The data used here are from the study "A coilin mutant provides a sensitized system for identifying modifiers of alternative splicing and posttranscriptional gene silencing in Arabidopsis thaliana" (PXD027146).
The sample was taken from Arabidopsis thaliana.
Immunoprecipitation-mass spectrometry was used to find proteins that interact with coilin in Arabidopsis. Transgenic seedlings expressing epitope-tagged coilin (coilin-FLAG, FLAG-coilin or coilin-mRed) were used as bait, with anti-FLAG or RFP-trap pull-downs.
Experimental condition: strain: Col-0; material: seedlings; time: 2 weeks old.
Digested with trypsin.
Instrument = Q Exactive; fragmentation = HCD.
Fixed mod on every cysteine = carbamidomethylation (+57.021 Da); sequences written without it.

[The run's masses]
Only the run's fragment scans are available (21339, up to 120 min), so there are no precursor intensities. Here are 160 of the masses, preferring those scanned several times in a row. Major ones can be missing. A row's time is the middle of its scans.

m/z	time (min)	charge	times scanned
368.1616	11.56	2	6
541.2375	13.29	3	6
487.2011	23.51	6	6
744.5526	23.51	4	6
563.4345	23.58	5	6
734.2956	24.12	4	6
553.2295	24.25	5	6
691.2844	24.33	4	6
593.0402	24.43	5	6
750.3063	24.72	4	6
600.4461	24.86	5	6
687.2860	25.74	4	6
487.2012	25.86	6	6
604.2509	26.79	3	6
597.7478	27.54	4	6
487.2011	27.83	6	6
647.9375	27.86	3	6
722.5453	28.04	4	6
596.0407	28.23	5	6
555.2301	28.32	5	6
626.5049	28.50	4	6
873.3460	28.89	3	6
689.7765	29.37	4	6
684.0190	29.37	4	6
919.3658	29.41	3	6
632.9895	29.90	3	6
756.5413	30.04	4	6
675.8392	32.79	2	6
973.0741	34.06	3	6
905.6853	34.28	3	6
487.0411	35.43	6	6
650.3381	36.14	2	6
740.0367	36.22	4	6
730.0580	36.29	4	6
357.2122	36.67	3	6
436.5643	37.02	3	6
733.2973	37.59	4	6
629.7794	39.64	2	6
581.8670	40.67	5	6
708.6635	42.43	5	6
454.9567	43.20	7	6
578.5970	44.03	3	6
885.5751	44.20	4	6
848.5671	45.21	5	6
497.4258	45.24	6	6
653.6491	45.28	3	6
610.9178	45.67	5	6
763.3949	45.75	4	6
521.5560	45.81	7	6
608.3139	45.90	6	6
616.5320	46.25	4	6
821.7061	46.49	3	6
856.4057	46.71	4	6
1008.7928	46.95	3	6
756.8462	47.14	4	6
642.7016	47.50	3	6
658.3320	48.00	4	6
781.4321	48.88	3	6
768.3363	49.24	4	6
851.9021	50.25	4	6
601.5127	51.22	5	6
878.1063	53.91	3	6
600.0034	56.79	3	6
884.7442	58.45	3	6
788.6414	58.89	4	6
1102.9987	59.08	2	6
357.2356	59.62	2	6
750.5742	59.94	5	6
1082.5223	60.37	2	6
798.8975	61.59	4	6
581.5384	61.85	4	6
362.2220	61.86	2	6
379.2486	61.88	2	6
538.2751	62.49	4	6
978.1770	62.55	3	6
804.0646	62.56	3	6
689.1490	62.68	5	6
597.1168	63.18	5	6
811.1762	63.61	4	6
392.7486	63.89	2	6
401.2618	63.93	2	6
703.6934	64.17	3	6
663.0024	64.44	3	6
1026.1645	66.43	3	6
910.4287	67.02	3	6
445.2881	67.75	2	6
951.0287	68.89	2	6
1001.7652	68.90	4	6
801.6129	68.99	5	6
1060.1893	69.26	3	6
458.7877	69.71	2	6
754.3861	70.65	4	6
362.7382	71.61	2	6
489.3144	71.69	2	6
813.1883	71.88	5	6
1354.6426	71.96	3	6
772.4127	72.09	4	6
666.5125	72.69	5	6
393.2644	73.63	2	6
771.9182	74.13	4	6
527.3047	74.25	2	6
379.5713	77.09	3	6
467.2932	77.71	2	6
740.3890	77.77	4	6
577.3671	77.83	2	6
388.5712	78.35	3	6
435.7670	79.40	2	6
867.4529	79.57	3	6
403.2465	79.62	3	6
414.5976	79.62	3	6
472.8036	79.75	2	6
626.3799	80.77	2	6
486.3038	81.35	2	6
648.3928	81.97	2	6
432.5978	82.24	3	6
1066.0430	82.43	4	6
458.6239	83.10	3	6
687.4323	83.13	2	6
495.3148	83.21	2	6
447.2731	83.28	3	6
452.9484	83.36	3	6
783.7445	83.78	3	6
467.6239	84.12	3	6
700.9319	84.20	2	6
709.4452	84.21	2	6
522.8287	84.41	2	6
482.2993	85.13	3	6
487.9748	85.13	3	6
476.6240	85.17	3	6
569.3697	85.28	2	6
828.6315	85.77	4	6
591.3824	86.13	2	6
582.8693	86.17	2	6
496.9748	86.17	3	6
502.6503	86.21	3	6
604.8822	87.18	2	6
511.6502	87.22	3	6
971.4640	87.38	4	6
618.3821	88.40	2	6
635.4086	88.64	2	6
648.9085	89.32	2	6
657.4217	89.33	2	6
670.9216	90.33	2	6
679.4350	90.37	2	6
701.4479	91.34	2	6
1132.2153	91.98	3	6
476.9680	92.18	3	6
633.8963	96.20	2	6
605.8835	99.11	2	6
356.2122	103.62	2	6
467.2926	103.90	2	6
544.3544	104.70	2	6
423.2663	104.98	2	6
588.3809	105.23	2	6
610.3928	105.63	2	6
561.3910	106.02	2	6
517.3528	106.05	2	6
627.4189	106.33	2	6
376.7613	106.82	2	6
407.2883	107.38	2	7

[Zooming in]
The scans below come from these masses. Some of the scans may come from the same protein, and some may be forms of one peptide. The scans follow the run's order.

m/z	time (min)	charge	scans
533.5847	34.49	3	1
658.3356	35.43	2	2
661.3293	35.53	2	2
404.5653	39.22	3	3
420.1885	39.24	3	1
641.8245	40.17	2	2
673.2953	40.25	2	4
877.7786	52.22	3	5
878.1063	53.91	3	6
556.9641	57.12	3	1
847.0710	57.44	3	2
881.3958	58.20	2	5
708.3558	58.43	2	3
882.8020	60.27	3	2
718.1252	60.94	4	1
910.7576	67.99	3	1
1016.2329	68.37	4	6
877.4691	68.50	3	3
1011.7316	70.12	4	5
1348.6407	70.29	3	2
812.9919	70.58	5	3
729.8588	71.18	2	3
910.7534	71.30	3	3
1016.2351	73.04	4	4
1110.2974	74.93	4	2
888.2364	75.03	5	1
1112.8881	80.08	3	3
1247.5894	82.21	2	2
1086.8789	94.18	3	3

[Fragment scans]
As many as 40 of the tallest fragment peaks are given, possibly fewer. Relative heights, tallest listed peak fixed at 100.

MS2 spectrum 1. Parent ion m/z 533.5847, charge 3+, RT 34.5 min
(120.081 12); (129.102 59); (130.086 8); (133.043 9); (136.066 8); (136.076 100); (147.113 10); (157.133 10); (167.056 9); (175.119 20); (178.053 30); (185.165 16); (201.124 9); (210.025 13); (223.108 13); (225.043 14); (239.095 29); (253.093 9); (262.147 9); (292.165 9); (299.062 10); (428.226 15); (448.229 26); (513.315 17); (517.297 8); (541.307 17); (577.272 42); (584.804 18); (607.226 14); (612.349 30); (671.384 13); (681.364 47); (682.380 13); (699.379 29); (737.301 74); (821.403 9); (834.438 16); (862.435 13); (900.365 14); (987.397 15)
Interpretation: PRSSIASYCESWR
Chance of being right: 99%
Protein: hypothetical protein (AT9943_LOCUS17021, A0A7G2F1H0)
Interpreted peaks: 133.043 immonium C(cam) | 136.076 immonium Y | 175.119 y(1) | 201.124 SI internal | 428.226 b(4) | 448.229 y(3) | 513.315 a(5) | 541.307 b(5) | 577.272 y(4) | 612.349 b(6) | 671.384 a(7) | 681.364 b(7)-18 | 699.379 b(7) | 737.301 y(5) | 862.435 b(8) | 900.365 y(6) | 987.397 y(7)

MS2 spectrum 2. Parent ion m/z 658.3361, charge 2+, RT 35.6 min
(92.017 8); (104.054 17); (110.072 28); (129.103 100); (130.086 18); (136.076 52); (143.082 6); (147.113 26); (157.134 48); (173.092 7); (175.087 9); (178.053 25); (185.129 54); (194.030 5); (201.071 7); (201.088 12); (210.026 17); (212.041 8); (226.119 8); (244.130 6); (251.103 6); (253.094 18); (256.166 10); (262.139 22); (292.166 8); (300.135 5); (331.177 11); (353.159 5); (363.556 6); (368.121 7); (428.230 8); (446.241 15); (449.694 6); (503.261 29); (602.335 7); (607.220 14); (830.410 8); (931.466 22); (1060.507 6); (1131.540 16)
Interpretation: LAAETNNVGPW[Oxidation]K
Chance of being right: 75%
Protein: hypothetical protein (AT9943_LOCUS17021, A0A7G2F1H0), if the peptide is right
Interpreted peaks: 129.103 y(1)-18 | 130.086 y(1)-17 | 147.113 y(1) | 157.134 a(2) | 185.129 b(2) | 256.166 b(3) | 331.177 y(2)-18 | 428.230 y(3)-18 | 446.241 y(3) | 503.261 y(4) | 602.335 y(5) | 830.410 y(7) | 931.466 y(8) | 1060.507 y(9) | 1131.540 y(10)

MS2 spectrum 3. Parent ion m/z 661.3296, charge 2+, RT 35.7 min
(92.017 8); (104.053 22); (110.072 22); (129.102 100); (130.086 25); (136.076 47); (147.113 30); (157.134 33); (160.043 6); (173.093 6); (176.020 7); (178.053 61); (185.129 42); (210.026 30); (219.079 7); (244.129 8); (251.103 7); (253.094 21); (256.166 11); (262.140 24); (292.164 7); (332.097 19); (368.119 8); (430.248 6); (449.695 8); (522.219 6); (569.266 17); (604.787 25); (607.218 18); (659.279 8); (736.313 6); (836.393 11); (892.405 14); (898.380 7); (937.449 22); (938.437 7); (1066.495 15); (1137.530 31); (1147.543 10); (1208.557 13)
Interpretation: no reliable match

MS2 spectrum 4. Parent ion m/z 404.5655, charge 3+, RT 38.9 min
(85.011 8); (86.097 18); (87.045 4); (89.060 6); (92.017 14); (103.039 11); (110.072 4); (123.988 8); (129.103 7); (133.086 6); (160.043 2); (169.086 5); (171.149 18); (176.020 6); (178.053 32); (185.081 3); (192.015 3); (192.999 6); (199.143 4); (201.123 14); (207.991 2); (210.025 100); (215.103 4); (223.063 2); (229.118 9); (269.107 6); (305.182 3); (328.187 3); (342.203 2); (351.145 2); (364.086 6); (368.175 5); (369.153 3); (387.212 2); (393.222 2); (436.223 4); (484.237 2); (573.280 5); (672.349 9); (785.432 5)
Interpretation: VVDLIVHMSKA
Chance of being right: 99%
Protein: Glyceraldehyde-3-phosphate dehydrogenase GAPC2, cytosolic (GAPC2, Q9FX54) (or a close relative)
Interpreted peaks: 86.097 immonium L/I | 110.072 immonium H | 171.149 a(2) | 199.143 b(2) | 201.123 y(2)-17 | 305.182 y(3) | 328.187 VDL internal | 342.203 DLI internal | 368.175 VHM internal | 393.222 y(7)(2+) | 436.223 y(4) | 484.237 HMSK internal | 573.280 y(5) | 672.349 y(6) | 785.432 y(7)

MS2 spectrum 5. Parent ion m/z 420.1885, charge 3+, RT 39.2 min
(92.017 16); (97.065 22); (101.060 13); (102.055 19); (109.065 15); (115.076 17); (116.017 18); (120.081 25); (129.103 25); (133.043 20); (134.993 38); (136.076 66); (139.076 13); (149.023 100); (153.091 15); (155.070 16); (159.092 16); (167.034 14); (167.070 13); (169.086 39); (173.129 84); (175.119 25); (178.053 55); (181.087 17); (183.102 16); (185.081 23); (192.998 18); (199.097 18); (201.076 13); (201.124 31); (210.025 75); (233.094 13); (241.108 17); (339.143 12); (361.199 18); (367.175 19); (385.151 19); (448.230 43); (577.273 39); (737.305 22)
Compared with scan 1, the neutral mass is about 340.19 Da lighter. Recurring here: that scan's y(1), y(3), y(4) and y(5). Moved by the same mass: scan 1's b(5) to 201.124 (b(2) here).
Interpretation: SIASYCESWR
Chance of being right: 99%
Protein: hypothetical protein (AT9943_LOCUS17021, A0A7G2F1H0)
Interpreted peaks: 102.055 immonium E | 133.043 immonium C(cam) | 136.076 immonium Y | 159.092 immonium W | 173.129 a(2) | 175.119 y(1) | 201.124 b(2) | 361.199 y(2) | 448.230 y(3) | 577.273 y(4) | 737.305 y(5)

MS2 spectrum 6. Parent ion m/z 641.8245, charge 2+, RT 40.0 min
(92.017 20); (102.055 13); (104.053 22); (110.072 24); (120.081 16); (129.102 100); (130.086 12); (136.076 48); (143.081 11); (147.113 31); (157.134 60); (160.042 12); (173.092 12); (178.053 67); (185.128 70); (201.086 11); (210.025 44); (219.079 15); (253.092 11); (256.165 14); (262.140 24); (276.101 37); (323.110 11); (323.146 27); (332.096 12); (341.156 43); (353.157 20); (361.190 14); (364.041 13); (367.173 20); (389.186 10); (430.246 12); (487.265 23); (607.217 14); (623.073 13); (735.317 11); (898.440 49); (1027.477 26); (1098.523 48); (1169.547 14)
Interpretation: LAAETN[Ammonia-loss]NVGPWK
Chance of being right: 35%
Could also be: LAAETNN[Ammonia-loss]VGPWK, probability 35%
Protein: hypothetical protein (AT9943_LOCUS17021, A0A7G2F1H0), if the peptide is right
Interpreted peaks (first sequence): 102.055 immonium E | 129.102 y(1)-18 | 130.086 y(1)-17 | 147.113 y(1) | 157.134 a(2) | 185.128 b(2) | 256.165 b(3) | 430.246 y(3) | 487.265 y(4) | 898.440 y(8) | 1027.477 y(9) | 1098.523 y(10) | 1169.547 y(11)

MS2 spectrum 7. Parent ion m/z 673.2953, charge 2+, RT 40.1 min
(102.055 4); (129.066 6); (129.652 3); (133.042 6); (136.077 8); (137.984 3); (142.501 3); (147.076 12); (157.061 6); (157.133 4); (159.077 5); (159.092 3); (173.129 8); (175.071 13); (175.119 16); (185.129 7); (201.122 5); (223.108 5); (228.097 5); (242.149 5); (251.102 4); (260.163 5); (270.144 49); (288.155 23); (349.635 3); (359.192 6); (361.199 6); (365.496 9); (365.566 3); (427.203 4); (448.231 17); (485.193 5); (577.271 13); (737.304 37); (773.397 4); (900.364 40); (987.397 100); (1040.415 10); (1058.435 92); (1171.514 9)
Compared with scan 5, the neutral mass is about 87.03 Da heavier. Shared peaks include scan 5's y(1), y(2), y(3), y(4) and y(5). Shifted by that mass: scan 5's b(2) to 288.155 (b(3) here).
Interpretation: SSIASYCESWR
Chance of being right: 99%
Protein: hypothetical protein (AT9943_LOCUS17021, A0A7G2F1H0)
Interpreted peaks: 102.055 immonium E | 133.042 immonium C(cam) | 136.077 immonium Y | 147.076 a(2) | 157.061 b(2)-18 | 157.133 IA-28 internal | 159.077 AS internal | 159.092 immonium W | 173.129 SI-28 internal | 175.071 b(2) | 175.119 y(1) | 185.129 IA internal | 201.122 SI internal | 223.108 SY-28 internal | 251.102 SY internal | 260.163 a(3) | 270.144 b(3)-18 | 288.155 b(3) | 359.192 b(4) | 361.199 y(2) | 448.231 y(3) | 485.193 y(7)-18(2+) | 577.271 y(4) | 737.304 y(5) | 900.364 y(6) | 987.397 y(7) | 1040.415 y(8)-18 | 1058.435 y(8) | 1171.514 y(9)

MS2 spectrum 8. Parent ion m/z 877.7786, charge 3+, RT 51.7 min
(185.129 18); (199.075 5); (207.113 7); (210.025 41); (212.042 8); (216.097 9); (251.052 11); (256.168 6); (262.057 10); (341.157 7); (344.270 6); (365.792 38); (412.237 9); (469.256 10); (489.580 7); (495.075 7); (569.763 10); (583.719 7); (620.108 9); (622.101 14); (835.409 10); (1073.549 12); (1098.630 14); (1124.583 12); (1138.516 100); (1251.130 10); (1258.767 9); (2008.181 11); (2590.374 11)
Interpretation: LAAETNNVGPWKVIPSQCENYIK
Chance of being right: 60%
Protein: hypothetical protein (AT9943_LOCUS17021, A0A7G2F1H0), if the peptide is right
Interpreted peaks: 185.129 b(2) | 256.168 b(3) | 412.237 PWK internal | 469.256 GPWK internal | 569.763 y(9)(2+) | 1073.549 y(18)(2+) | 1138.516 y(9) | 1251.130 y(22)-17(2+)

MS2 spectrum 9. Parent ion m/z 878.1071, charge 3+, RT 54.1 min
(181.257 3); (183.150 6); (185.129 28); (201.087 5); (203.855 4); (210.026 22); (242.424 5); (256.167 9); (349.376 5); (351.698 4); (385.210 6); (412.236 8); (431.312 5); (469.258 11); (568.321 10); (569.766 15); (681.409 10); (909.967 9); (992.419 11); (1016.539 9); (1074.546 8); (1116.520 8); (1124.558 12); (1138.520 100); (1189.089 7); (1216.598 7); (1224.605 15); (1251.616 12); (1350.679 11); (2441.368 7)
Interpretation: LAAETN[Deamidated]NVGPWKVIPSQCENYIK
Chance of being right: 60%
Could also be: LAAETNN[Deamidated]VGPWKVIPSQCENYIK, probability 25%
Protein: hypothetical protein (AT9943_LOCUS17021, A0A7G2F1H0)
Interpreted peaks (first sequence): 185.129 b(2) | 201.087 AE internal | 256.167 b(3) | 385.210 b(4) | 412.236 PWK internal | 469.258 GPWK internal | 569.766 y(9)(2+) | 909.967 y(15)(2+) | 1016.539 y(17)(2+) | 1124.558 y(19)(2+) | 1138.520 y(9) | 1189.089 y(20)(2+) | 1224.605 y(21)(2+) | 1251.616 y(10) | 1350.679 y(11)

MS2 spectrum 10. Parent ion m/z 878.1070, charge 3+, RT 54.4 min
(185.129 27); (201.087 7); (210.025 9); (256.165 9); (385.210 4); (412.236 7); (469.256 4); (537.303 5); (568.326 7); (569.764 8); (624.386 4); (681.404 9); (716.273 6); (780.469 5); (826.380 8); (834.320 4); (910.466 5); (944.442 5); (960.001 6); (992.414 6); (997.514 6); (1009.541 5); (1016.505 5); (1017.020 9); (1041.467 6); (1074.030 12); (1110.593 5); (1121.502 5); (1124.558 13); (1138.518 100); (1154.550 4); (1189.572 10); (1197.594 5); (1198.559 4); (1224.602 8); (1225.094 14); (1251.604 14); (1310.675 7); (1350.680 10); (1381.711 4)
Interpretation: LAAETNN[Deamidated]VGPWKVIPSQCENYIK
Chance of being right: 40%
Could also be: LAAETN[Deamidated]NVGPWKVIPSQCENYIK, probability 25%
Protein: hypothetical protein (AT9943_LOCUS17021, A0A7G2F1H0), if the peptide is right
Interpreted peaks (first sequence): 185.129 b(2) | 201.087 AE internal | 256.165 b(3) | 385.210 b(4) | 412.236 PWK internal | 469.256 GPWK internal | 537.303 y(4) | 569.764 y(9)(2+) | 624.386 PWKVI internal | 716.273 PSQCEN internal | 826.380 y(6) | 1017.020 y(17)(2+) | 1041.467 y(8) | 1074.030 y(18)(2+) | 1121.502 y(9)-17 | 1124.558 y(19)(2+) | 1138.518 y(9) | 1154.550 b(11) | 1224.602 y(21)(2+) | 1225.094 y(21)(2+)+i | 1251.604 y(10) | 1350.680 y(11) | 1381.711 b(13)

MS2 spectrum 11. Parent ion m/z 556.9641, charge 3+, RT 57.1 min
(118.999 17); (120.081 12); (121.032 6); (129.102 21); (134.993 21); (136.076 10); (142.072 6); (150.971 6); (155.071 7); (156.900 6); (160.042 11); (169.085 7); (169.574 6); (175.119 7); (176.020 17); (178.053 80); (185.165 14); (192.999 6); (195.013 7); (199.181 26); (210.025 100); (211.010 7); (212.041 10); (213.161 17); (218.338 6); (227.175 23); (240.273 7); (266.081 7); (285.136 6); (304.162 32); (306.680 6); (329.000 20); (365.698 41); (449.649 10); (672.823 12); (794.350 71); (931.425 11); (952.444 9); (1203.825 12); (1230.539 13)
Interpretation: ILVIEGLHPMFDER
Chance of being right: 90%
Protein: Phosphoribulokinase, chloroplastic (At1g32060, P25697)
Interpreted peaks: 120.081 immonium F | 175.119 y(1) | 199.181 a(2) | 227.175 b(2) | 304.162 y(2) | 794.350 y(6)

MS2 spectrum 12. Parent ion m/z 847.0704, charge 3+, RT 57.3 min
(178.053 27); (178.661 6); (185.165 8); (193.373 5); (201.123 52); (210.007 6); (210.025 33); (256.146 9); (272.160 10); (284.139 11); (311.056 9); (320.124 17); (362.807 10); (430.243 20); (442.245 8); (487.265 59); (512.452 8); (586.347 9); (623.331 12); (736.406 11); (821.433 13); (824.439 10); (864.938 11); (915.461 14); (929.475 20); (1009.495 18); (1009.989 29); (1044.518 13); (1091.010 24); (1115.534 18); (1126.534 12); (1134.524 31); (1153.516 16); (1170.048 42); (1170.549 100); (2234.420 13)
Interpretation: SIASYCESWRLAAETNNVGPWK
Chance of being right: 99%
Protein: hypothetical protein (AT9943_LOCUS17021, A0A7G2F1H0)
Interpreted peaks: 201.123 b(2) | 256.146 PW-28 internal | 272.160 b(3) | 284.139 PW internal | 430.243 y(3) | 487.265 y(4) | 821.433 y(14)(2+) | 864.938 y(15)(2+) | 915.461 y(8) | 929.475 y(16)(2+) | 1009.495 y(17)(2+) | 1009.989 y(17)(2+)+i | 1044.518 y(9) | 1091.010 y(18)(2+) | 1115.534 y(10) | 1134.524 y(19)(2+) | 1170.048 y(20)(2+) | 1170.549 y(20)(2+)+i

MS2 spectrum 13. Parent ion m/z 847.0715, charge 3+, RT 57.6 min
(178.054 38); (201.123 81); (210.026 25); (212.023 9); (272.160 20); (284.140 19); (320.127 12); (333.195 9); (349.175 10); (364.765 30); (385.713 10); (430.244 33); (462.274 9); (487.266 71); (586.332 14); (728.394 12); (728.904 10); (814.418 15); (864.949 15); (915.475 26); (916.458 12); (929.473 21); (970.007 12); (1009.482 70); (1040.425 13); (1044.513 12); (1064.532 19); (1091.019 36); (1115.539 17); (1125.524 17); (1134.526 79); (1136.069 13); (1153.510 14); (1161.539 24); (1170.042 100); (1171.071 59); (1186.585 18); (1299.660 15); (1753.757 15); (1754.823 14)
Same precursor as scan 12 and at about the same time. Recurring here: scan 12's y(9), y(10), y(15)(2+), y(16)(2+), y(17)(2+), y(18)(2+), y(19)(2+) and y(20)(2+).
Interpretation: SIASYCESWRLAAETNNVGPWK
Chance of being right: 99%
Protein: hypothetical protein (AT9943_LOCUS17021, A0A7G2F1H0)
Interpreted peaks: 201.123 b(2) | 272.160 b(3) | 284.140 PW internal | 333.195 y(2) | 430.244 y(3) | 487.266 y(4) | 586.332 y(5) | 728.394 y(13)(2+) | 814.418 y(7) | 864.949 y(15)(2+) | 915.475 y(8) | 929.473 y(16)(2+) | 1009.482 y(17)(2+) | 1044.513 y(9) | 1091.019 y(18)(2+) | 1115.539 y(10) | 1125.524 y(19)-18(2+) | 1134.526 y(19)(2+) | 1161.539 y(20)-17(2+) | 1170.042 y(20)(2+) | 1186.585 y(11) | 1299.660 y(12)

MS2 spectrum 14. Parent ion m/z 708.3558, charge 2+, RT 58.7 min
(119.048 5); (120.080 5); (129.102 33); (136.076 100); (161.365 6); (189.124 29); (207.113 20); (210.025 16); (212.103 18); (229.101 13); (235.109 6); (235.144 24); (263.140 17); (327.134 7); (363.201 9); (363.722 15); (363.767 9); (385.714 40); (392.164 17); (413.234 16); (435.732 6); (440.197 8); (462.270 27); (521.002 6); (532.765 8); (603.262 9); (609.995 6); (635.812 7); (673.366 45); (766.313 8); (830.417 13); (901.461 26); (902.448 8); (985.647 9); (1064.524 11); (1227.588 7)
Interpretation: SFKVPNPMYYVA
Chance of being right: 99%
Protein: a variant or close relative of hypothetical protein (AT9943_LOCUS17021, A0A7G2F1H0)
Interpreted peaks: 120.080 immonium F | 136.076 immonium Y | 189.124 y(2) | 207.113 a(2) | 212.103 PN internal | 229.101 PM internal | 235.109 b(2) | 235.144 YV-28 internal | 263.140 YV internal | 327.134 YY internal | 363.201 b(3) | 385.714 b(7)(2+) | 392.164 PMY internal | 440.197 PNPM internal | 462.270 b(4) | 532.765 b(9)(2+) | 603.262 PNPMY internal | 673.366 b(6) | 901.461 b(8) | 1064.524 b(9) | 1227.588 b(10)

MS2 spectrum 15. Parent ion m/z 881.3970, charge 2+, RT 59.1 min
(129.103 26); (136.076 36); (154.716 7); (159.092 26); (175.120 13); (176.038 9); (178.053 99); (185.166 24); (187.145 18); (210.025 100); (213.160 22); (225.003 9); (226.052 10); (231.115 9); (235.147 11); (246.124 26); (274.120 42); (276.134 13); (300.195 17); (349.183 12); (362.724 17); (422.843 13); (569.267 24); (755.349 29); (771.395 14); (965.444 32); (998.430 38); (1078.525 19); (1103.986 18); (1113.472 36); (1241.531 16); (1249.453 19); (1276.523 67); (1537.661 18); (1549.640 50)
Interpretation: LVSWYDNEWGYSSR
Chance of being right: 99%
Protein: Glyceraldehyde-3-phosphate dehydrogenase GAPC2, cytosolic (GAPC2, Q9FX54) (or a close relative)
Interpreted peaks: 136.076 immonium Y | 159.092 immonium W | 175.120 y(1) | 185.166 a(2) | 213.160 b(2) | 246.124 SW-28 internal | 274.120 SW internal | 300.195 b(3) | 349.183 y(3) | 569.267 y(5) | 755.349 y(6) | 998.430 y(8) | 1113.472 y(9) | 1276.523 y(10) | 1549.640 y(12)

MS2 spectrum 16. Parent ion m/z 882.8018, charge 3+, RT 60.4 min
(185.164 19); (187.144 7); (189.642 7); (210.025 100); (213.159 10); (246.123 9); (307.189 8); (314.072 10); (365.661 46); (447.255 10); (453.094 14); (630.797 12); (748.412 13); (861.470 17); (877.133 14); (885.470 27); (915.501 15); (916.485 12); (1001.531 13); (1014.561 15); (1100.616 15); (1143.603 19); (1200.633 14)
Interpretation: VINDRFGIVEGLM[Oxidation]TTVHSITATQK
Chance of being right: 90%
Protein: Glyceraldehyde-3-phosphate dehydrogenase GAPC2, cytosolic (GAPC2, Q9FX54) (or a close relative)
Interpreted peaks: 185.164 a(2) | 213.159 b(2) | 447.255 y(4) | 748.412 y(7) | 877.133 p-17(3+) | 885.470 y(8) | 915.501 b(8) | 1014.561 b(9) | 1143.603 b(10) | 1200.633 b(11)

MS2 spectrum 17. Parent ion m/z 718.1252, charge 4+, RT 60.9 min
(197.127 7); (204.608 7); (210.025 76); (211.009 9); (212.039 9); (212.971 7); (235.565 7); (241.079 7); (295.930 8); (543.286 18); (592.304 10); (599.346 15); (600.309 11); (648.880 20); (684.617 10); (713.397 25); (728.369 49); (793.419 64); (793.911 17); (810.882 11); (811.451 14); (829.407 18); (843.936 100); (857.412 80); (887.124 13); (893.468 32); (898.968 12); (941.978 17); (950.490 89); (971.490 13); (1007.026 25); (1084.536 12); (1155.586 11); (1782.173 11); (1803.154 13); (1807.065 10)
Interpretation: GRDTLGQEINVTCEVQQLLGNNRVR
Chance of being right: 90%
Protein: ATP synthase subunit beta, chloroplastic (atpB, P19366)
Interpreted peaks: 543.286 b(5) | 592.304 b(11)(2+) | 599.346 y(10)(2+) | 600.309 b(6) | 648.880 y(11)(2+) | 713.397 y(12)(2+) | 728.369 b(7) | 793.419 y(13)(2+) | 811.451 y(7)-17 | 843.936 y(14)(2+) | 857.412 b(8) | 893.468 y(15)(2+) | 941.978 y(16)-17(2+) | 950.490 y(16)(2+) | 1007.026 y(17)(2+) | 1084.536 b(10) | 1155.586 y(20)-17(2+)

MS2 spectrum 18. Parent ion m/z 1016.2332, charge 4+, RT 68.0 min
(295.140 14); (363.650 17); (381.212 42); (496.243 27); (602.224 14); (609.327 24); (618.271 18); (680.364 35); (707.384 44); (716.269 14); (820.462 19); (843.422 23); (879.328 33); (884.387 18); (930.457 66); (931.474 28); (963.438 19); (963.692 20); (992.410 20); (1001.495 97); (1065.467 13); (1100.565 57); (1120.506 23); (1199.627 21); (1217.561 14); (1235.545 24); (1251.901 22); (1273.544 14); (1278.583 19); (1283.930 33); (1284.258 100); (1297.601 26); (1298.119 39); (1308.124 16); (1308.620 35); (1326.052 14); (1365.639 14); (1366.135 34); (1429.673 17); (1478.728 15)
Interpretation: VIPSQCENYIKNYIN[Deamidated]GGQFDKDYDVVASYAIDYAK
Chance of being right: 55%
Could also be: VIPSQCENYIKN[Deamidated]YINGGQFDKDYDVVASYAIDYAK, probability 20%
Protein: hypothetical protein (AT9943_LOCUS17021, A0A7G2F1H0), if the peptide is right
Interpreted peaks (first sequence): 381.212 y(3) | 496.243 y(4) | 602.224 PSQCE internal | 609.327 y(5) | 680.364 y(6) | 716.269 PSQCEN internal | 843.422 y(7) | 930.457 y(8) | 1001.495 y(9) | 1100.565 y(10) | 1199.627 y(11) | 1283.930 y(33)(3+) | 1284.258 y(33)(3+)+i | 1308.620 y(23)(2+) | 1365.639 y(24)(2+) | 1366.135 b(23)-17(2+) | 1429.673 y(25)(2+)

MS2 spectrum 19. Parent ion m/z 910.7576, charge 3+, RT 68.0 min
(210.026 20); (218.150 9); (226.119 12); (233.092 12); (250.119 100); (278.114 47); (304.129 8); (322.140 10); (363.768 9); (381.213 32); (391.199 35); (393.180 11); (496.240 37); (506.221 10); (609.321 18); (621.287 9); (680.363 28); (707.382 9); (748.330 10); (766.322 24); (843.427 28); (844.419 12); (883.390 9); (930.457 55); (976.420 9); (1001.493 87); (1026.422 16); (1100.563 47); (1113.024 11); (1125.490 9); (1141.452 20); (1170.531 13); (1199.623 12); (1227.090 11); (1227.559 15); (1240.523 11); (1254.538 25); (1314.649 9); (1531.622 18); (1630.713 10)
Interpretation: NYIN[Deamidated]GGQFDKDYDVVASYAIDYAK
Chance of being right: 99%
Protein: hypothetical protein (AT9943_LOCUS17021, A0A7G2F1H0)
Interpreted peaks: 218.150 y(2) | 250.119 a(2) | 278.114 b(2) | 304.129 ASY-18 internal | 322.140 ASY internal | 381.213 y(3) | 391.199 b(3) | 393.180 ASYA internal | 496.240 y(4) | 506.221 b(4) | 609.321 y(5) | 680.363 y(6) | 748.330 b(7) | 766.322 b(13)(2+) | 843.427 y(7) | 930.457 y(8) | 1001.493 y(9) | 1100.563 y(10) | 1113.024 y(20)(2+) | 1170.531 y(21)(2+) | 1199.623 y(11) | 1227.090 y(22)(2+) | 1314.649 y(12) | 1531.622 b(13) | 1630.713 b(14)

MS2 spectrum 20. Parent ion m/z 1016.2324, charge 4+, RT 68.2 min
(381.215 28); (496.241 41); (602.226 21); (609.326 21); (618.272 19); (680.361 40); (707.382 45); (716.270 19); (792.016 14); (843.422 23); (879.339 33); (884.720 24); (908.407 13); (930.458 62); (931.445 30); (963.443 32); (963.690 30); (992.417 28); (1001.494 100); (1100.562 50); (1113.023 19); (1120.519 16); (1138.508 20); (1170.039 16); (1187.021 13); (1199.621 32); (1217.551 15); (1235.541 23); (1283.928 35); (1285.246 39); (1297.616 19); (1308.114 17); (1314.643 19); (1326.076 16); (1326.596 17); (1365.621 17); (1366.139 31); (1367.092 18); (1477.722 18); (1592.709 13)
Interpretation: VIPSQCENYIKN[Deamidated]YINGGQFDKDYDVVASYAIDYAK
Chance of being right: 45%
Could also be: VIPSQCEN[Deamidated]YIKNYINGGQFDKDYDVVASYAIDYAK, probability 20%; VIPSQCENYIKNYIN[Deamidated]GGQFDKDYDVVASYAIDYAK, probability 10%; VIPSQ[Deamidated]CENYIKNYINGGQFDKDYDVVASYAIDYAK, probability 5%
Protein: hypothetical protein (AT9943_LOCUS17021, A0A7G2F1H0), if the peptide is right
Interpreted peaks (first sequence): 381.215 y(3) | 496.241 y(4) | 602.226 PSQCE internal | 609.326 y(5) | 680.361 y(6) | 716.270 PSQCEN internal | 843.422 y(7) | 930.458 y(8) | 1001.494 y(9) | 1100.562 y(10) | 1113.023 y(20)(2+) | 1170.039 y(21)(2+) | 1199.621 y(11) | 1283.928 y(33)(3+) | 1297.616 y(12)-17 | 1308.114 y(23)(2+) | 1314.643 y(12) | 1365.621 y(24)(2+) | 1366.139 b(23)-17(2+) | 1477.722 y(13)

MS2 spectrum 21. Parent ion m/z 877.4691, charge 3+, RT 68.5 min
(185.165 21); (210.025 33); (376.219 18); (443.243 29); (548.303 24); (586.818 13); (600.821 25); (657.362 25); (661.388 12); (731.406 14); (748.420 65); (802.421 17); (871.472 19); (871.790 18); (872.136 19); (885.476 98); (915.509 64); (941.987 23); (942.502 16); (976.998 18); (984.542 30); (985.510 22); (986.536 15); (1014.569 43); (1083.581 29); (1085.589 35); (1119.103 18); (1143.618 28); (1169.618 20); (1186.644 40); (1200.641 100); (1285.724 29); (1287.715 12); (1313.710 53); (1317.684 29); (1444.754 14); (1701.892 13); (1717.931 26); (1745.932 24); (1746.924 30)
Relative to scan 16, the neutral mass is about 16.00 Da lighter. Recurring here: scan 16's b(8), b(9), b(10), b(11), y(7) and y(8).
Interpretation: VINDRFGIVEGLMTTVHSITATQK
Chance of being right: 99%
Protein: Glyceraldehyde-3-phosphate dehydrogenase GAPC2, cytosolic (GAPC2, Q9FX54) (or a close relative)
Interpreted peaks: 185.165 a(2) | 376.219 y(3) | 443.243 y(8)(2+) | 548.303 y(5) | 600.821 b(11)(2+) | 657.362 b(12)(2+) | 661.388 y(6) | 748.420 y(7) | 802.421 b(7) | 871.472 p-18(3+) | 871.790 p-17(3+) | 885.476 y(8) | 915.509 b(8) | 941.987 b(17)(2+) | 976.998 b(18)-17(2+) | 984.542 y(9) | 985.510 b(18)(2+) | 1014.569 b(9) | 1083.581 b(20)-18(2+) | 1085.589 y(10) | 1119.103 b(21)-18(2+) | 1143.618 b(10) | 1169.618 y(11)-17 | 1186.644 y(11) | 1200.641 b(11) | 1285.724 a(12) | 1313.710 b(12) | 1317.684 y(12) | 1444.754 b(13) | 1717.931 a(16) | 1745.932 b(16) | 1746.924 b(16)+i

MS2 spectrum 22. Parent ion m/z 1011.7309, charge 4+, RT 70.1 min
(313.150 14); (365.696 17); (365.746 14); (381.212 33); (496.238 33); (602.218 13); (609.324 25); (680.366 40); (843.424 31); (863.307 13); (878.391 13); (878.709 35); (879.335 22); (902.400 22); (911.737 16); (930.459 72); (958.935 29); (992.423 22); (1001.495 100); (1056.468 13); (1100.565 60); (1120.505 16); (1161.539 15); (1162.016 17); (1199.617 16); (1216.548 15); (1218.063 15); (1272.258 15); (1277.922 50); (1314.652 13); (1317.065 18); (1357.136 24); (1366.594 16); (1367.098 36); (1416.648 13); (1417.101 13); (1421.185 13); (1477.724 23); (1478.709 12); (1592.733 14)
Interpretation: VIPSQCENYIKNYIN[Ammonia-loss]GGQFDKDYDVVASYAIDYAK
Chance of being right: 25%
Could also be: VIPSQCENYIKNYINGGQ[Ammonia-loss]FDKDYDVVASYAIDYAK, probability 5%
Protein: hypothetical protein (AT9943_LOCUS17021, A0A7G2F1H0), if the peptide is right
Interpreted peaks (first sequence): 313.150 PSQ internal | 381.212 y(3) | 496.238 y(4) | 609.324 y(5) | 680.366 y(6) | 843.424 y(7) | 930.459 y(8) | 958.935 b(17)-17(2+) | 1001.495 y(9) | 1100.565 y(10) | 1161.539 y(21)(2+) | 1199.617 y(11) | 1216.548 y(31)(3+) | 1218.063 y(22)(2+) | 1277.922 y(33)(3+) | 1314.652 y(12) | 1357.136 b(23)-17(2+) | 1477.724 y(13) | 1592.733 y(14)

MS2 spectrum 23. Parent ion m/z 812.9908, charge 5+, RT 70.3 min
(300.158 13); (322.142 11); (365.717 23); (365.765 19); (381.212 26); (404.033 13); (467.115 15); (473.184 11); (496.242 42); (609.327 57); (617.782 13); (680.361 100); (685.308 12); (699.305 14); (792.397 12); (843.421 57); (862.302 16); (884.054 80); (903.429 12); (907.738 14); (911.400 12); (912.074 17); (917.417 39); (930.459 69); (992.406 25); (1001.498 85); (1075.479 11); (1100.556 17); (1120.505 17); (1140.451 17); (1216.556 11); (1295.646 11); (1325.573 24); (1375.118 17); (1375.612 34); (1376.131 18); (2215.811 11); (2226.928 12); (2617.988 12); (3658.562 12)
Relative to scan 19, this peptide measures about 1330.67 Da heavier. Recurring here: scan 19's y(3), y(4), y(5), y(6), y(7), y(8), y(9) and y(10).
Interpretation: VIPSQCENYIKNYINGGQFDKDYDVVASYAIDYAK
Chance of being right: 60%
Protein: hypothetical protein (AT9943_LOCUS17021, A0A7G2F1H0), if the peptide is right
Interpreted peaks: 300.158 AID internal | 322.142 ASY internal | 381.212 y(3) | 473.184 PSQC internal | 496.242 y(4) | 609.327 y(5) | 680.361 y(6) | 843.421 y(7) | 911.400 b(8)-17 | 930.459 y(8) | 1001.498 y(9) | 1100.556 y(10)

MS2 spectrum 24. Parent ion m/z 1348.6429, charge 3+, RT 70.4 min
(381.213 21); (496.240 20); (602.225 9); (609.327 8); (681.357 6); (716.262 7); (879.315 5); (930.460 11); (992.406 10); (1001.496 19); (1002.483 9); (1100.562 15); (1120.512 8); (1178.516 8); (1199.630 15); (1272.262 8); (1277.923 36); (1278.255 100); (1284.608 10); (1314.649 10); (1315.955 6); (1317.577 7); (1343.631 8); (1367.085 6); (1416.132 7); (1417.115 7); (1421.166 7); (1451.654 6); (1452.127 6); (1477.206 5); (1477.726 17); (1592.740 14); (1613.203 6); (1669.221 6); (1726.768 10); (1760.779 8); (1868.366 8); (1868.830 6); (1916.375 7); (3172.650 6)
Interpretation: VIPSQCENYIKN[Ammonia-loss]YINGGQFDKDYDVVASYAIDYAK
Chance of being right: 15%
Could also be: VIPSQCENYIKNYIN[Ammonia-loss]GGQFDKDYDVVASYAIDYAK, probability 15%
Protein: hypothetical protein (AT9943_LOCUS17021, A0A7G2F1H0), if the peptide is right
Interpreted peaks (first sequence): 381.213 y(3) | 496.240 y(4) | 602.225 PSQCE internal | 609.327 y(5) | 716.262 PSQCEN internal | 930.460 y(8) | 1001.496 y(9) | 1100.562 y(10) | 1199.630 y(11) | 1277.923 y(33)(3+) | 1278.255 y(33)(3+)+i | 1314.649 y(12) | 1477.206 y(26)(2+) | 1477.726 y(13) | 1592.740 b(13) | 1916.375 y(33)(2+)

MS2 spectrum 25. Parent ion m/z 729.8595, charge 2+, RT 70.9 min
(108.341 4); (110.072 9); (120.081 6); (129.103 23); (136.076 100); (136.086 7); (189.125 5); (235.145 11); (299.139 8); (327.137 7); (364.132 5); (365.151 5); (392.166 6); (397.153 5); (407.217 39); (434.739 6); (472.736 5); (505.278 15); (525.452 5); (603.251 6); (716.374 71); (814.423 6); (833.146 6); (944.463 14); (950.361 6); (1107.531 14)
Compared with scan 14, the neutral mass is about 43.01 Da heavier. The peaks in common include that scan's y(2). Shifted by that mass, divided by the ion's charge: that scan's b(4) to 505.278, b(6) to 716.374, b(7)(2+) to 407.217, b(8) to 944.463, b(9) to 1107.531.
Interpretation: [Carbamyl]-SFKVPNPMYYVA
Chance of being right: 80%
Protein: a variant or close relative of hypothetical protein (AT9943_LOCUS17021, A0A7G2F1H0), if the peptide is right
Interpreted peaks: 120.081 immonium F | 136.076 immonium Y | 189.125 y(2) | 299.139 YY-28 internal | 327.137 YY internal | 392.166 PMY internal | 407.217 b(7)(2+) | 472.736 b(8)(2+) | 505.278 b(4) | 716.374 b(6) | 944.463 b(8) | 1107.531 b(9)

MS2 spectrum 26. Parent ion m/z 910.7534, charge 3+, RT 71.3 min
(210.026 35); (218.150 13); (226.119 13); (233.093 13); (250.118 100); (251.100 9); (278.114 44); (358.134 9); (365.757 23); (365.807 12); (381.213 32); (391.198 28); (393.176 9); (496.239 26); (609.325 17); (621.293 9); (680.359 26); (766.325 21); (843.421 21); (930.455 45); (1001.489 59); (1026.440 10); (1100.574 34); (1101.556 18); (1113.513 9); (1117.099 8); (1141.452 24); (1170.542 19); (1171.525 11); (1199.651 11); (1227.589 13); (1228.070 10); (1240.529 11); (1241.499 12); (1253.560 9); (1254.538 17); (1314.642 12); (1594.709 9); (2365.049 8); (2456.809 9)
The same precursor as scan 19, but 3 min later. Recurring here: that scan's y(5), y(6), y(7), y(8), y(9), y(10), y(12) and y(21)(2+).
Interpretation: NYIN[Deamidated]GGQFDKDYDVVASYAIDYAK
Chance of being right: 50%
Could also be: NYINGGQ[Deamidated]FDKDYDVVASYAIDYAK, probability 45%
Protein: hypothetical protein (AT9943_LOCUS17021, A0A7G2F1H0)
Interpreted peaks (first sequence): 218.150 y(2) | 233.093 SY-18 internal | 250.118 a(2) | 251.100 SY internal | 278.114 b(2) | 358.134 N[Deamidated]GGQ internal | 381.213 y(3) | 391.198 b(3) | 393.176 ASYA internal | 496.239 y(4) | 609.325 y(5) | 680.359 y(6) | 766.325 b(13)(2+) | 843.421 y(7) | 930.455 y(8) | 1001.489 y(9) | 1100.574 y(10) | 1170.542 y(21)(2+) | 1199.651 y(11) | 1253.560 b(11) | 1314.642 y(12)

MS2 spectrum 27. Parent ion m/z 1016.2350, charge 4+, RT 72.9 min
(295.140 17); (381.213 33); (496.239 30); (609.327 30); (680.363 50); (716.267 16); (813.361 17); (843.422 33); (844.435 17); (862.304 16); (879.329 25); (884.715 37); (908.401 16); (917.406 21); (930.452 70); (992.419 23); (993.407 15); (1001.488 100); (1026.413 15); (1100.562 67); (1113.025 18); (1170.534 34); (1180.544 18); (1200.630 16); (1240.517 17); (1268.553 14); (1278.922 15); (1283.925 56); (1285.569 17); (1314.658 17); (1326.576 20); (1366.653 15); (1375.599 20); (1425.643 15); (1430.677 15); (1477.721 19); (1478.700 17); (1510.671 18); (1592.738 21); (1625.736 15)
Against scan 19, the neutral mass is about 1331.66 Da heavier. The peaks in common include that scan's y(6), y(7), y(8), y(9), y(10), y(12), y(20)(2+) and y(21)(2+).
Interpretation: VIPSQCENYIKNYIN[Deamidated]GGQFDKDYDVVASYAIDYAK
Chance of being right: 80%
Protein: hypothetical protein (AT9943_LOCUS17021, A0A7G2F1H0), if the peptide is right
Interpreted peaks: 381.213 y(3) | 496.239 y(4) | 609.327 y(5) | 680.363 y(6) | 716.267 PSQCEN internal | 843.422 y(7) | 930.452 y(8) | 1001.488 y(9) | 1100.562 y(10) | 1113.025 y(20)(2+) | 1170.534 y(21)(2+) | 1283.925 y(33)(3+) | 1314.658 y(12) | 1477.721 y(13) | 1592.738 y(14)

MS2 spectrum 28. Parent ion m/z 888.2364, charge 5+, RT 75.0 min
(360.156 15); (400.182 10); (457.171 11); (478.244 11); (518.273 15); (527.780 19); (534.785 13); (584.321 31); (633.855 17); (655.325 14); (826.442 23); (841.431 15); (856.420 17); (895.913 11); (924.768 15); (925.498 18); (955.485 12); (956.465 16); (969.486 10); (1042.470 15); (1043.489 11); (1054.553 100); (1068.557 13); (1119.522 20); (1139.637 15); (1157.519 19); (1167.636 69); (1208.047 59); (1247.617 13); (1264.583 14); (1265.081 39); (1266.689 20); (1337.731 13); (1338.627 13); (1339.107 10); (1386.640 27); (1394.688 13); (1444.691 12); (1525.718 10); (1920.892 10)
Interpretation: VVLQRDDVELVAVNDPFITTEYMTYMFKYDSVHGQWK
Chance of being right: 99%
Protein: Glyceraldehyde-3-phosphate dehydrogenase GAPC2, cytosolic (GAPC2, Q9FX54) (or a close relative)
Interpreted peaks: 360.156 DPF internal | 400.182 AVND internal | 518.273 y(4) | 527.780 b(9)(2+) | 584.321 b(10)(2+) | 633.855 b(11)(2+) | 655.325 y(5) | 826.442 b(7) | 841.431 y(7) | 924.768 y(22)(3+) | 925.498 b(8) | 956.465 y(8) | 1042.470 y(16)(2+) | 1054.553 b(9) | 1119.522 y(9) | 1139.637 a(10) | 1157.519 y(18)(2+) | 1167.636 b(10) | 1208.047 y(19)(2+) | 1247.617 y(10) | 1264.583 y(20)(2+) | 1265.081 y(20)(2+)+i | 1266.689 b(11) | 1337.731 b(12) | 1386.640 y(22)(2+) | 1394.688 y(11) | 1525.718 y(12) | 1920.892 y(15)

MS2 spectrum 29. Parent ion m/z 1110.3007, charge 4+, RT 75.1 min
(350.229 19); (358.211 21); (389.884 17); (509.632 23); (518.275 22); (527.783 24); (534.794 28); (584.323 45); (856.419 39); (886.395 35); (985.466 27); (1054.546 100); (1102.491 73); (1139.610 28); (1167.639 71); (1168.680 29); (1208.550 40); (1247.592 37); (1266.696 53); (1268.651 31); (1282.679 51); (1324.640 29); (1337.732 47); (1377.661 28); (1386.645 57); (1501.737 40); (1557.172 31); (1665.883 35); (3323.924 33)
Interpretation: VVLQRDDVELVAVNDPFITTEYMTYMFKYDSVHGQWK at M+1
Chance of being right: 60%
Protein: Glyceraldehyde-3-phosphate dehydrogenase GAPC2, cytosolic (GAPC2, Q9FX54) (or a close relative), if the peptide is right
Interpreted peaks: 358.211 PFI internal | 518.275 y(4) | 527.783 b(9)(2+) | 584.323 b(10)(2+) | 1054.546 b(9) | 1102.491 y(9)-17 | 1167.639 b(10) | 1247.592 y(10) | 1266.696 b(11) | 1337.732 b(12) | 1377.661 y(11)-17 | 1386.645 y(22)(2+) | 1665.883 b(15)

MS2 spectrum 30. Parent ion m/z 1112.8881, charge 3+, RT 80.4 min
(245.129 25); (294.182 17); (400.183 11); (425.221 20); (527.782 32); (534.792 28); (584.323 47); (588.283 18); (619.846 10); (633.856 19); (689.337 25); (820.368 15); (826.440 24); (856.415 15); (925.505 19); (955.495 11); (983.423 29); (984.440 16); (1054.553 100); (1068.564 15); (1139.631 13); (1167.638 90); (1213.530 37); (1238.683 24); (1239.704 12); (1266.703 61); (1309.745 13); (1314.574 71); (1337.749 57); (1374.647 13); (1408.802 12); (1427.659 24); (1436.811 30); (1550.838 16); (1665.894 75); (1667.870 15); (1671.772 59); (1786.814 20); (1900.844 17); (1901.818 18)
Against scan 28, the neutral mass is about 1100.50 Da lighter. Shared peaks include that scan's b(8), b(9), b(9)(2+), b(10), b(10)(2+), b(11), b(11)(2+) and b(12). Shifted by that mass: scan 28's y(11) to 294.182 (y(2) here), y(12) to 425.221 (y(3) here).
Interpretation: VVLQRDDVELVAVNDPFITTEYMTYMFK
Chance of being right: 99%
Protein: Glyceraldehyde-3-phosphate dehydrogenase GAPC2, cytosolic (GAPC2, Q9FX54) (or a close relative)
Interpreted peaks: 245.129 PF internal | 294.182 y(2) | 400.183 AVND internal | 425.221 y(3) | 527.782 b(9)(2+) | 584.323 b(10)(2+) | 588.283 y(4) | 633.856 b(11)(2+) | 689.337 y(5) | 820.368 y(6) | 826.440 b(7) | 925.505 b(8) | 955.495 b(17)(2+) | 983.423 y(7) | 1054.553 b(9) | 1167.638 b(10) | 1213.530 y(9) | 1266.703 b(11) | 1309.745 a(12) | 1314.574 y(10) | 1337.749 b(12) | 1427.659 y(11) | 1436.811 b(13) | 1550.838 b(14) | 1665.894 b(15) | 1671.772 y(13) | 1786.814 y(14) | 1900.844 y(15)

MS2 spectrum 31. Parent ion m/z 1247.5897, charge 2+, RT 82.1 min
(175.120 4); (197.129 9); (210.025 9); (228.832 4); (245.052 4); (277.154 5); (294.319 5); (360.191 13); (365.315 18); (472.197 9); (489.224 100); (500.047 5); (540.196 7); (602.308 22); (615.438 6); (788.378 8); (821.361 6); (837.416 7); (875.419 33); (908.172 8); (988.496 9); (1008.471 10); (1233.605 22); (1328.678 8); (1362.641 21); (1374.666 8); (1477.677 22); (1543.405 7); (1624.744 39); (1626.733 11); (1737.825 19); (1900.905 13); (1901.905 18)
Interpretation: YFSPVYLFDEGSTISWIPCGR
Chance of being right: 99%
Protein: Phosphoribulokinase, chloroplastic (At1g32060, P25697)
Interpreted peaks: 175.120 y(1) | 197.129 PV internal | 277.154 YL internal | 360.191 PVY internal | 472.197 y(4)-17 | 489.224 y(4) | 602.308 y(5) | 788.378 y(6) | 875.419 y(7) | 988.496 y(8) | 1233.605 y(11) | 1362.641 y(12) | 1477.677 y(13) | 1624.744 y(14) | 1737.825 y(15) | 1900.905 y(16) | 1901.905 y(16)+i

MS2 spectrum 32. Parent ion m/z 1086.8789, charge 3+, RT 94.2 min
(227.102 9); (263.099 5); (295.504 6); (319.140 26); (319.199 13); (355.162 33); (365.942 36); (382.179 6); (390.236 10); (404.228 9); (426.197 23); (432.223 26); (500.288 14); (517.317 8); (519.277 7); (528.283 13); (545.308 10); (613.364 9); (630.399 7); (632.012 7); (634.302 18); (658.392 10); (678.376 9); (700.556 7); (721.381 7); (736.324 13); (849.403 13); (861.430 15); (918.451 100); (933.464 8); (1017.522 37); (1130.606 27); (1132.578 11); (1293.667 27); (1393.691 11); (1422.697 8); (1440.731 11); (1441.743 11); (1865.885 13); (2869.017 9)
Interpretation: GFNLILSGEFDSLPEQAFYLVGNIDEATAK
Chance of being right: 99%
Protein: ATP synthase subunit beta, chloroplastic (atpB, P19366)
Interpreted peaks: 227.102 PE internal | 319.140 b(3) | 319.199 y(3) | 355.162 PEQ internal | 382.179 AFY internal | 390.236 y(4) | 404.228 a(4) | 426.197 PEQA internal | 432.223 b(4) | 519.277 y(5) | 528.283 b(5)-17 | 545.308 b(5) | 630.399 a(6) | 634.302 y(6) | 658.392 b(6) | 736.324 PEQAFY internal | 861.430 y(8) | 918.451 y(9) | 933.464 y(17)(2+) | 1017.522 y(10) | 1130.606 y(11) | 1293.667 y(12) | 1393.691 b(13) | 1440.731 y(13) | 1441.743 y(13)+i

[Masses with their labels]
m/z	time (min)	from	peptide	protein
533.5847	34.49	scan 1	PRSSIASYCESWR	hypothetical protein (A0A7G2F1H0)
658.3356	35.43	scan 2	LAAETNNVGPW[Oxidation]K (uncertain)	hypothetical protein (A0A7G2F1H0), if the peptide is right
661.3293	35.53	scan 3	unlabelled	-
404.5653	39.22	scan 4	VVDLIVHMSKA	GAPC2 (or a close relative)
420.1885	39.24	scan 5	SIASYCESWR	hypothetical protein (A0A7G2F1H0)
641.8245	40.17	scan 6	LAAETN[Ammonia-loss]NVGPWK (only a guess)	hypothetical protein (A0A7G2F1H0), if the peptide is right
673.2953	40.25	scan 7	SSIASYCESWR	hypothetical protein (A0A7G2F1H0)
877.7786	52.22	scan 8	LAAETNNVGPWKVIPSQCENYIK (uncertain)	hypothetical protein (A0A7G2F1H0), if the peptide is right
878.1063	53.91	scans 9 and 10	LAAETN[Deamidated]NVGPWKVIPSQCENYIK (site uncertain)	hypothetical protein (A0A7G2F1H0)
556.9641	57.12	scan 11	ILVIEGLHPMFDER	At1g32060
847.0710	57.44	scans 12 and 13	SIASYCESWRLAAETNNVGPWK	hypothetical protein (A0A7G2F1H0)
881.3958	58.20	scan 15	LVSWYDNEWGYSSR	GAPC2 (or a close relative)
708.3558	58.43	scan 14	SFKVPNPMYYVA	a variant or close relative of hypothetical protein (A0A7G2F1H0)
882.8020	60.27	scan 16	VINDRFGIVEGLM[Oxidation]TTVHSITATQK	GAPC2 (or a close relative)
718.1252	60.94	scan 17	GRDTLGQEINVTCEVQQLLGNNRVR	atpB
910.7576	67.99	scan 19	NYIN[Deamidated]GGQFDKDYDVVASYAIDYAK	hypothetical protein (A0A7G2F1H0)
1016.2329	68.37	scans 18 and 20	VIPSQCENYIKNYIN[Deamidated]GGQFDKDYDVVASYAIDYAK (uncertain)	hypothetical protein (A0A7G2F1H0), if the peptide is right
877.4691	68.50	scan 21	VINDRFGIVEGLMTTVHSITATQK	GAPC2 (or a close relative)
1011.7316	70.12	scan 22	VIPSQCENYIKNYIN[Ammonia-loss]GGQFDKDYDVVASYAIDYAK (only a guess)	hypothetical protein (A0A7G2F1H0), if the peptide is right
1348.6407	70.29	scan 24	VIPSQCENYIKN[Ammonia-loss]YINGGQFDKDYDVVASYAIDYAK (only a guess)	hypothetical protein (A0A7G2F1H0), if the peptide is right
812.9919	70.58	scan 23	VIPSQCENYIKNYINGGQFDKDYDVVASYAIDYAK (uncertain)	hypothetical protein (A0A7G2F1H0), if the peptide is right
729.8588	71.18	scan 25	[Carbamyl]-SFKVPNPMYYVA (uncertain)	a variant or close relative of hypothetical protein (A0A7G2F1H0), if the peptide is right
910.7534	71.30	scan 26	NYIN[Deamidated]GGQFDKDYDVVASYAIDYAK (site uncertain)	hypothetical protein (A0A7G2F1H0)
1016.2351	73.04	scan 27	VIPSQCENYIKNYIN[Deamidated]GGQFDKDYDVVASYAIDYAK (uncertain)	hypothetical protein (A0A7G2F1H0), if the peptide is right
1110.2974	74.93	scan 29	VVLQRDDVELVAVNDPFITTEYMTYMFKYDSVHGQWK at M+1 (uncertain)	GAPC2 (or a close relative), if the peptide is right
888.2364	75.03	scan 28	VVLQRDDVELVAVNDPFITTEYMTYMFKYDSVHGQWK	GAPC2 (or a close relative)
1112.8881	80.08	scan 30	VVLQRDDVELVAVNDPFITTEYMTYMFK	GAPC2 (or a close relative)
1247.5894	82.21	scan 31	YFSPVYLFDEGSTISWIPCGR	At1g32060
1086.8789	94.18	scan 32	GFNLILSGEFDSLPEQAFYLVGNIDEATAK	atpB

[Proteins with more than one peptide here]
- Scans 1, 5, 7, 9, 12, 13, 14, 19 and 26: 7 peptides of hypothetical protein (AT9943_LOCUS17021, A0A7G2F1H0) or of its close relatives. Scans 2, 6, 8, 10, 18, 20, 22, 23, 24, 25 and 27 may belong here too.
- Scans 4, 15, 16, 21, 28 and 30: 5 peptides of Glyceraldehyde-3-phosphate dehydrogenase GAPC2, cytosolic (GAPC2, Q9FX54). These scans cover residues 23-59, 167-190 and 314-338 of its 338 residues. Each could also come from a close relative. Scan 29 may belong here too.
- Scans 11 and 31: 2 peptides of Phosphoribulokinase, chloroplastic (At1g32060, P25697). These scans cover residues 166-179 and 271-291 of its 395 residues.
- Scans 17 and 32: 2 peptides of ATP synthase subunit beta, chloroplastic (atpB, P19366). These scans cover residues 51-75 and 457-486 of its 498 residues.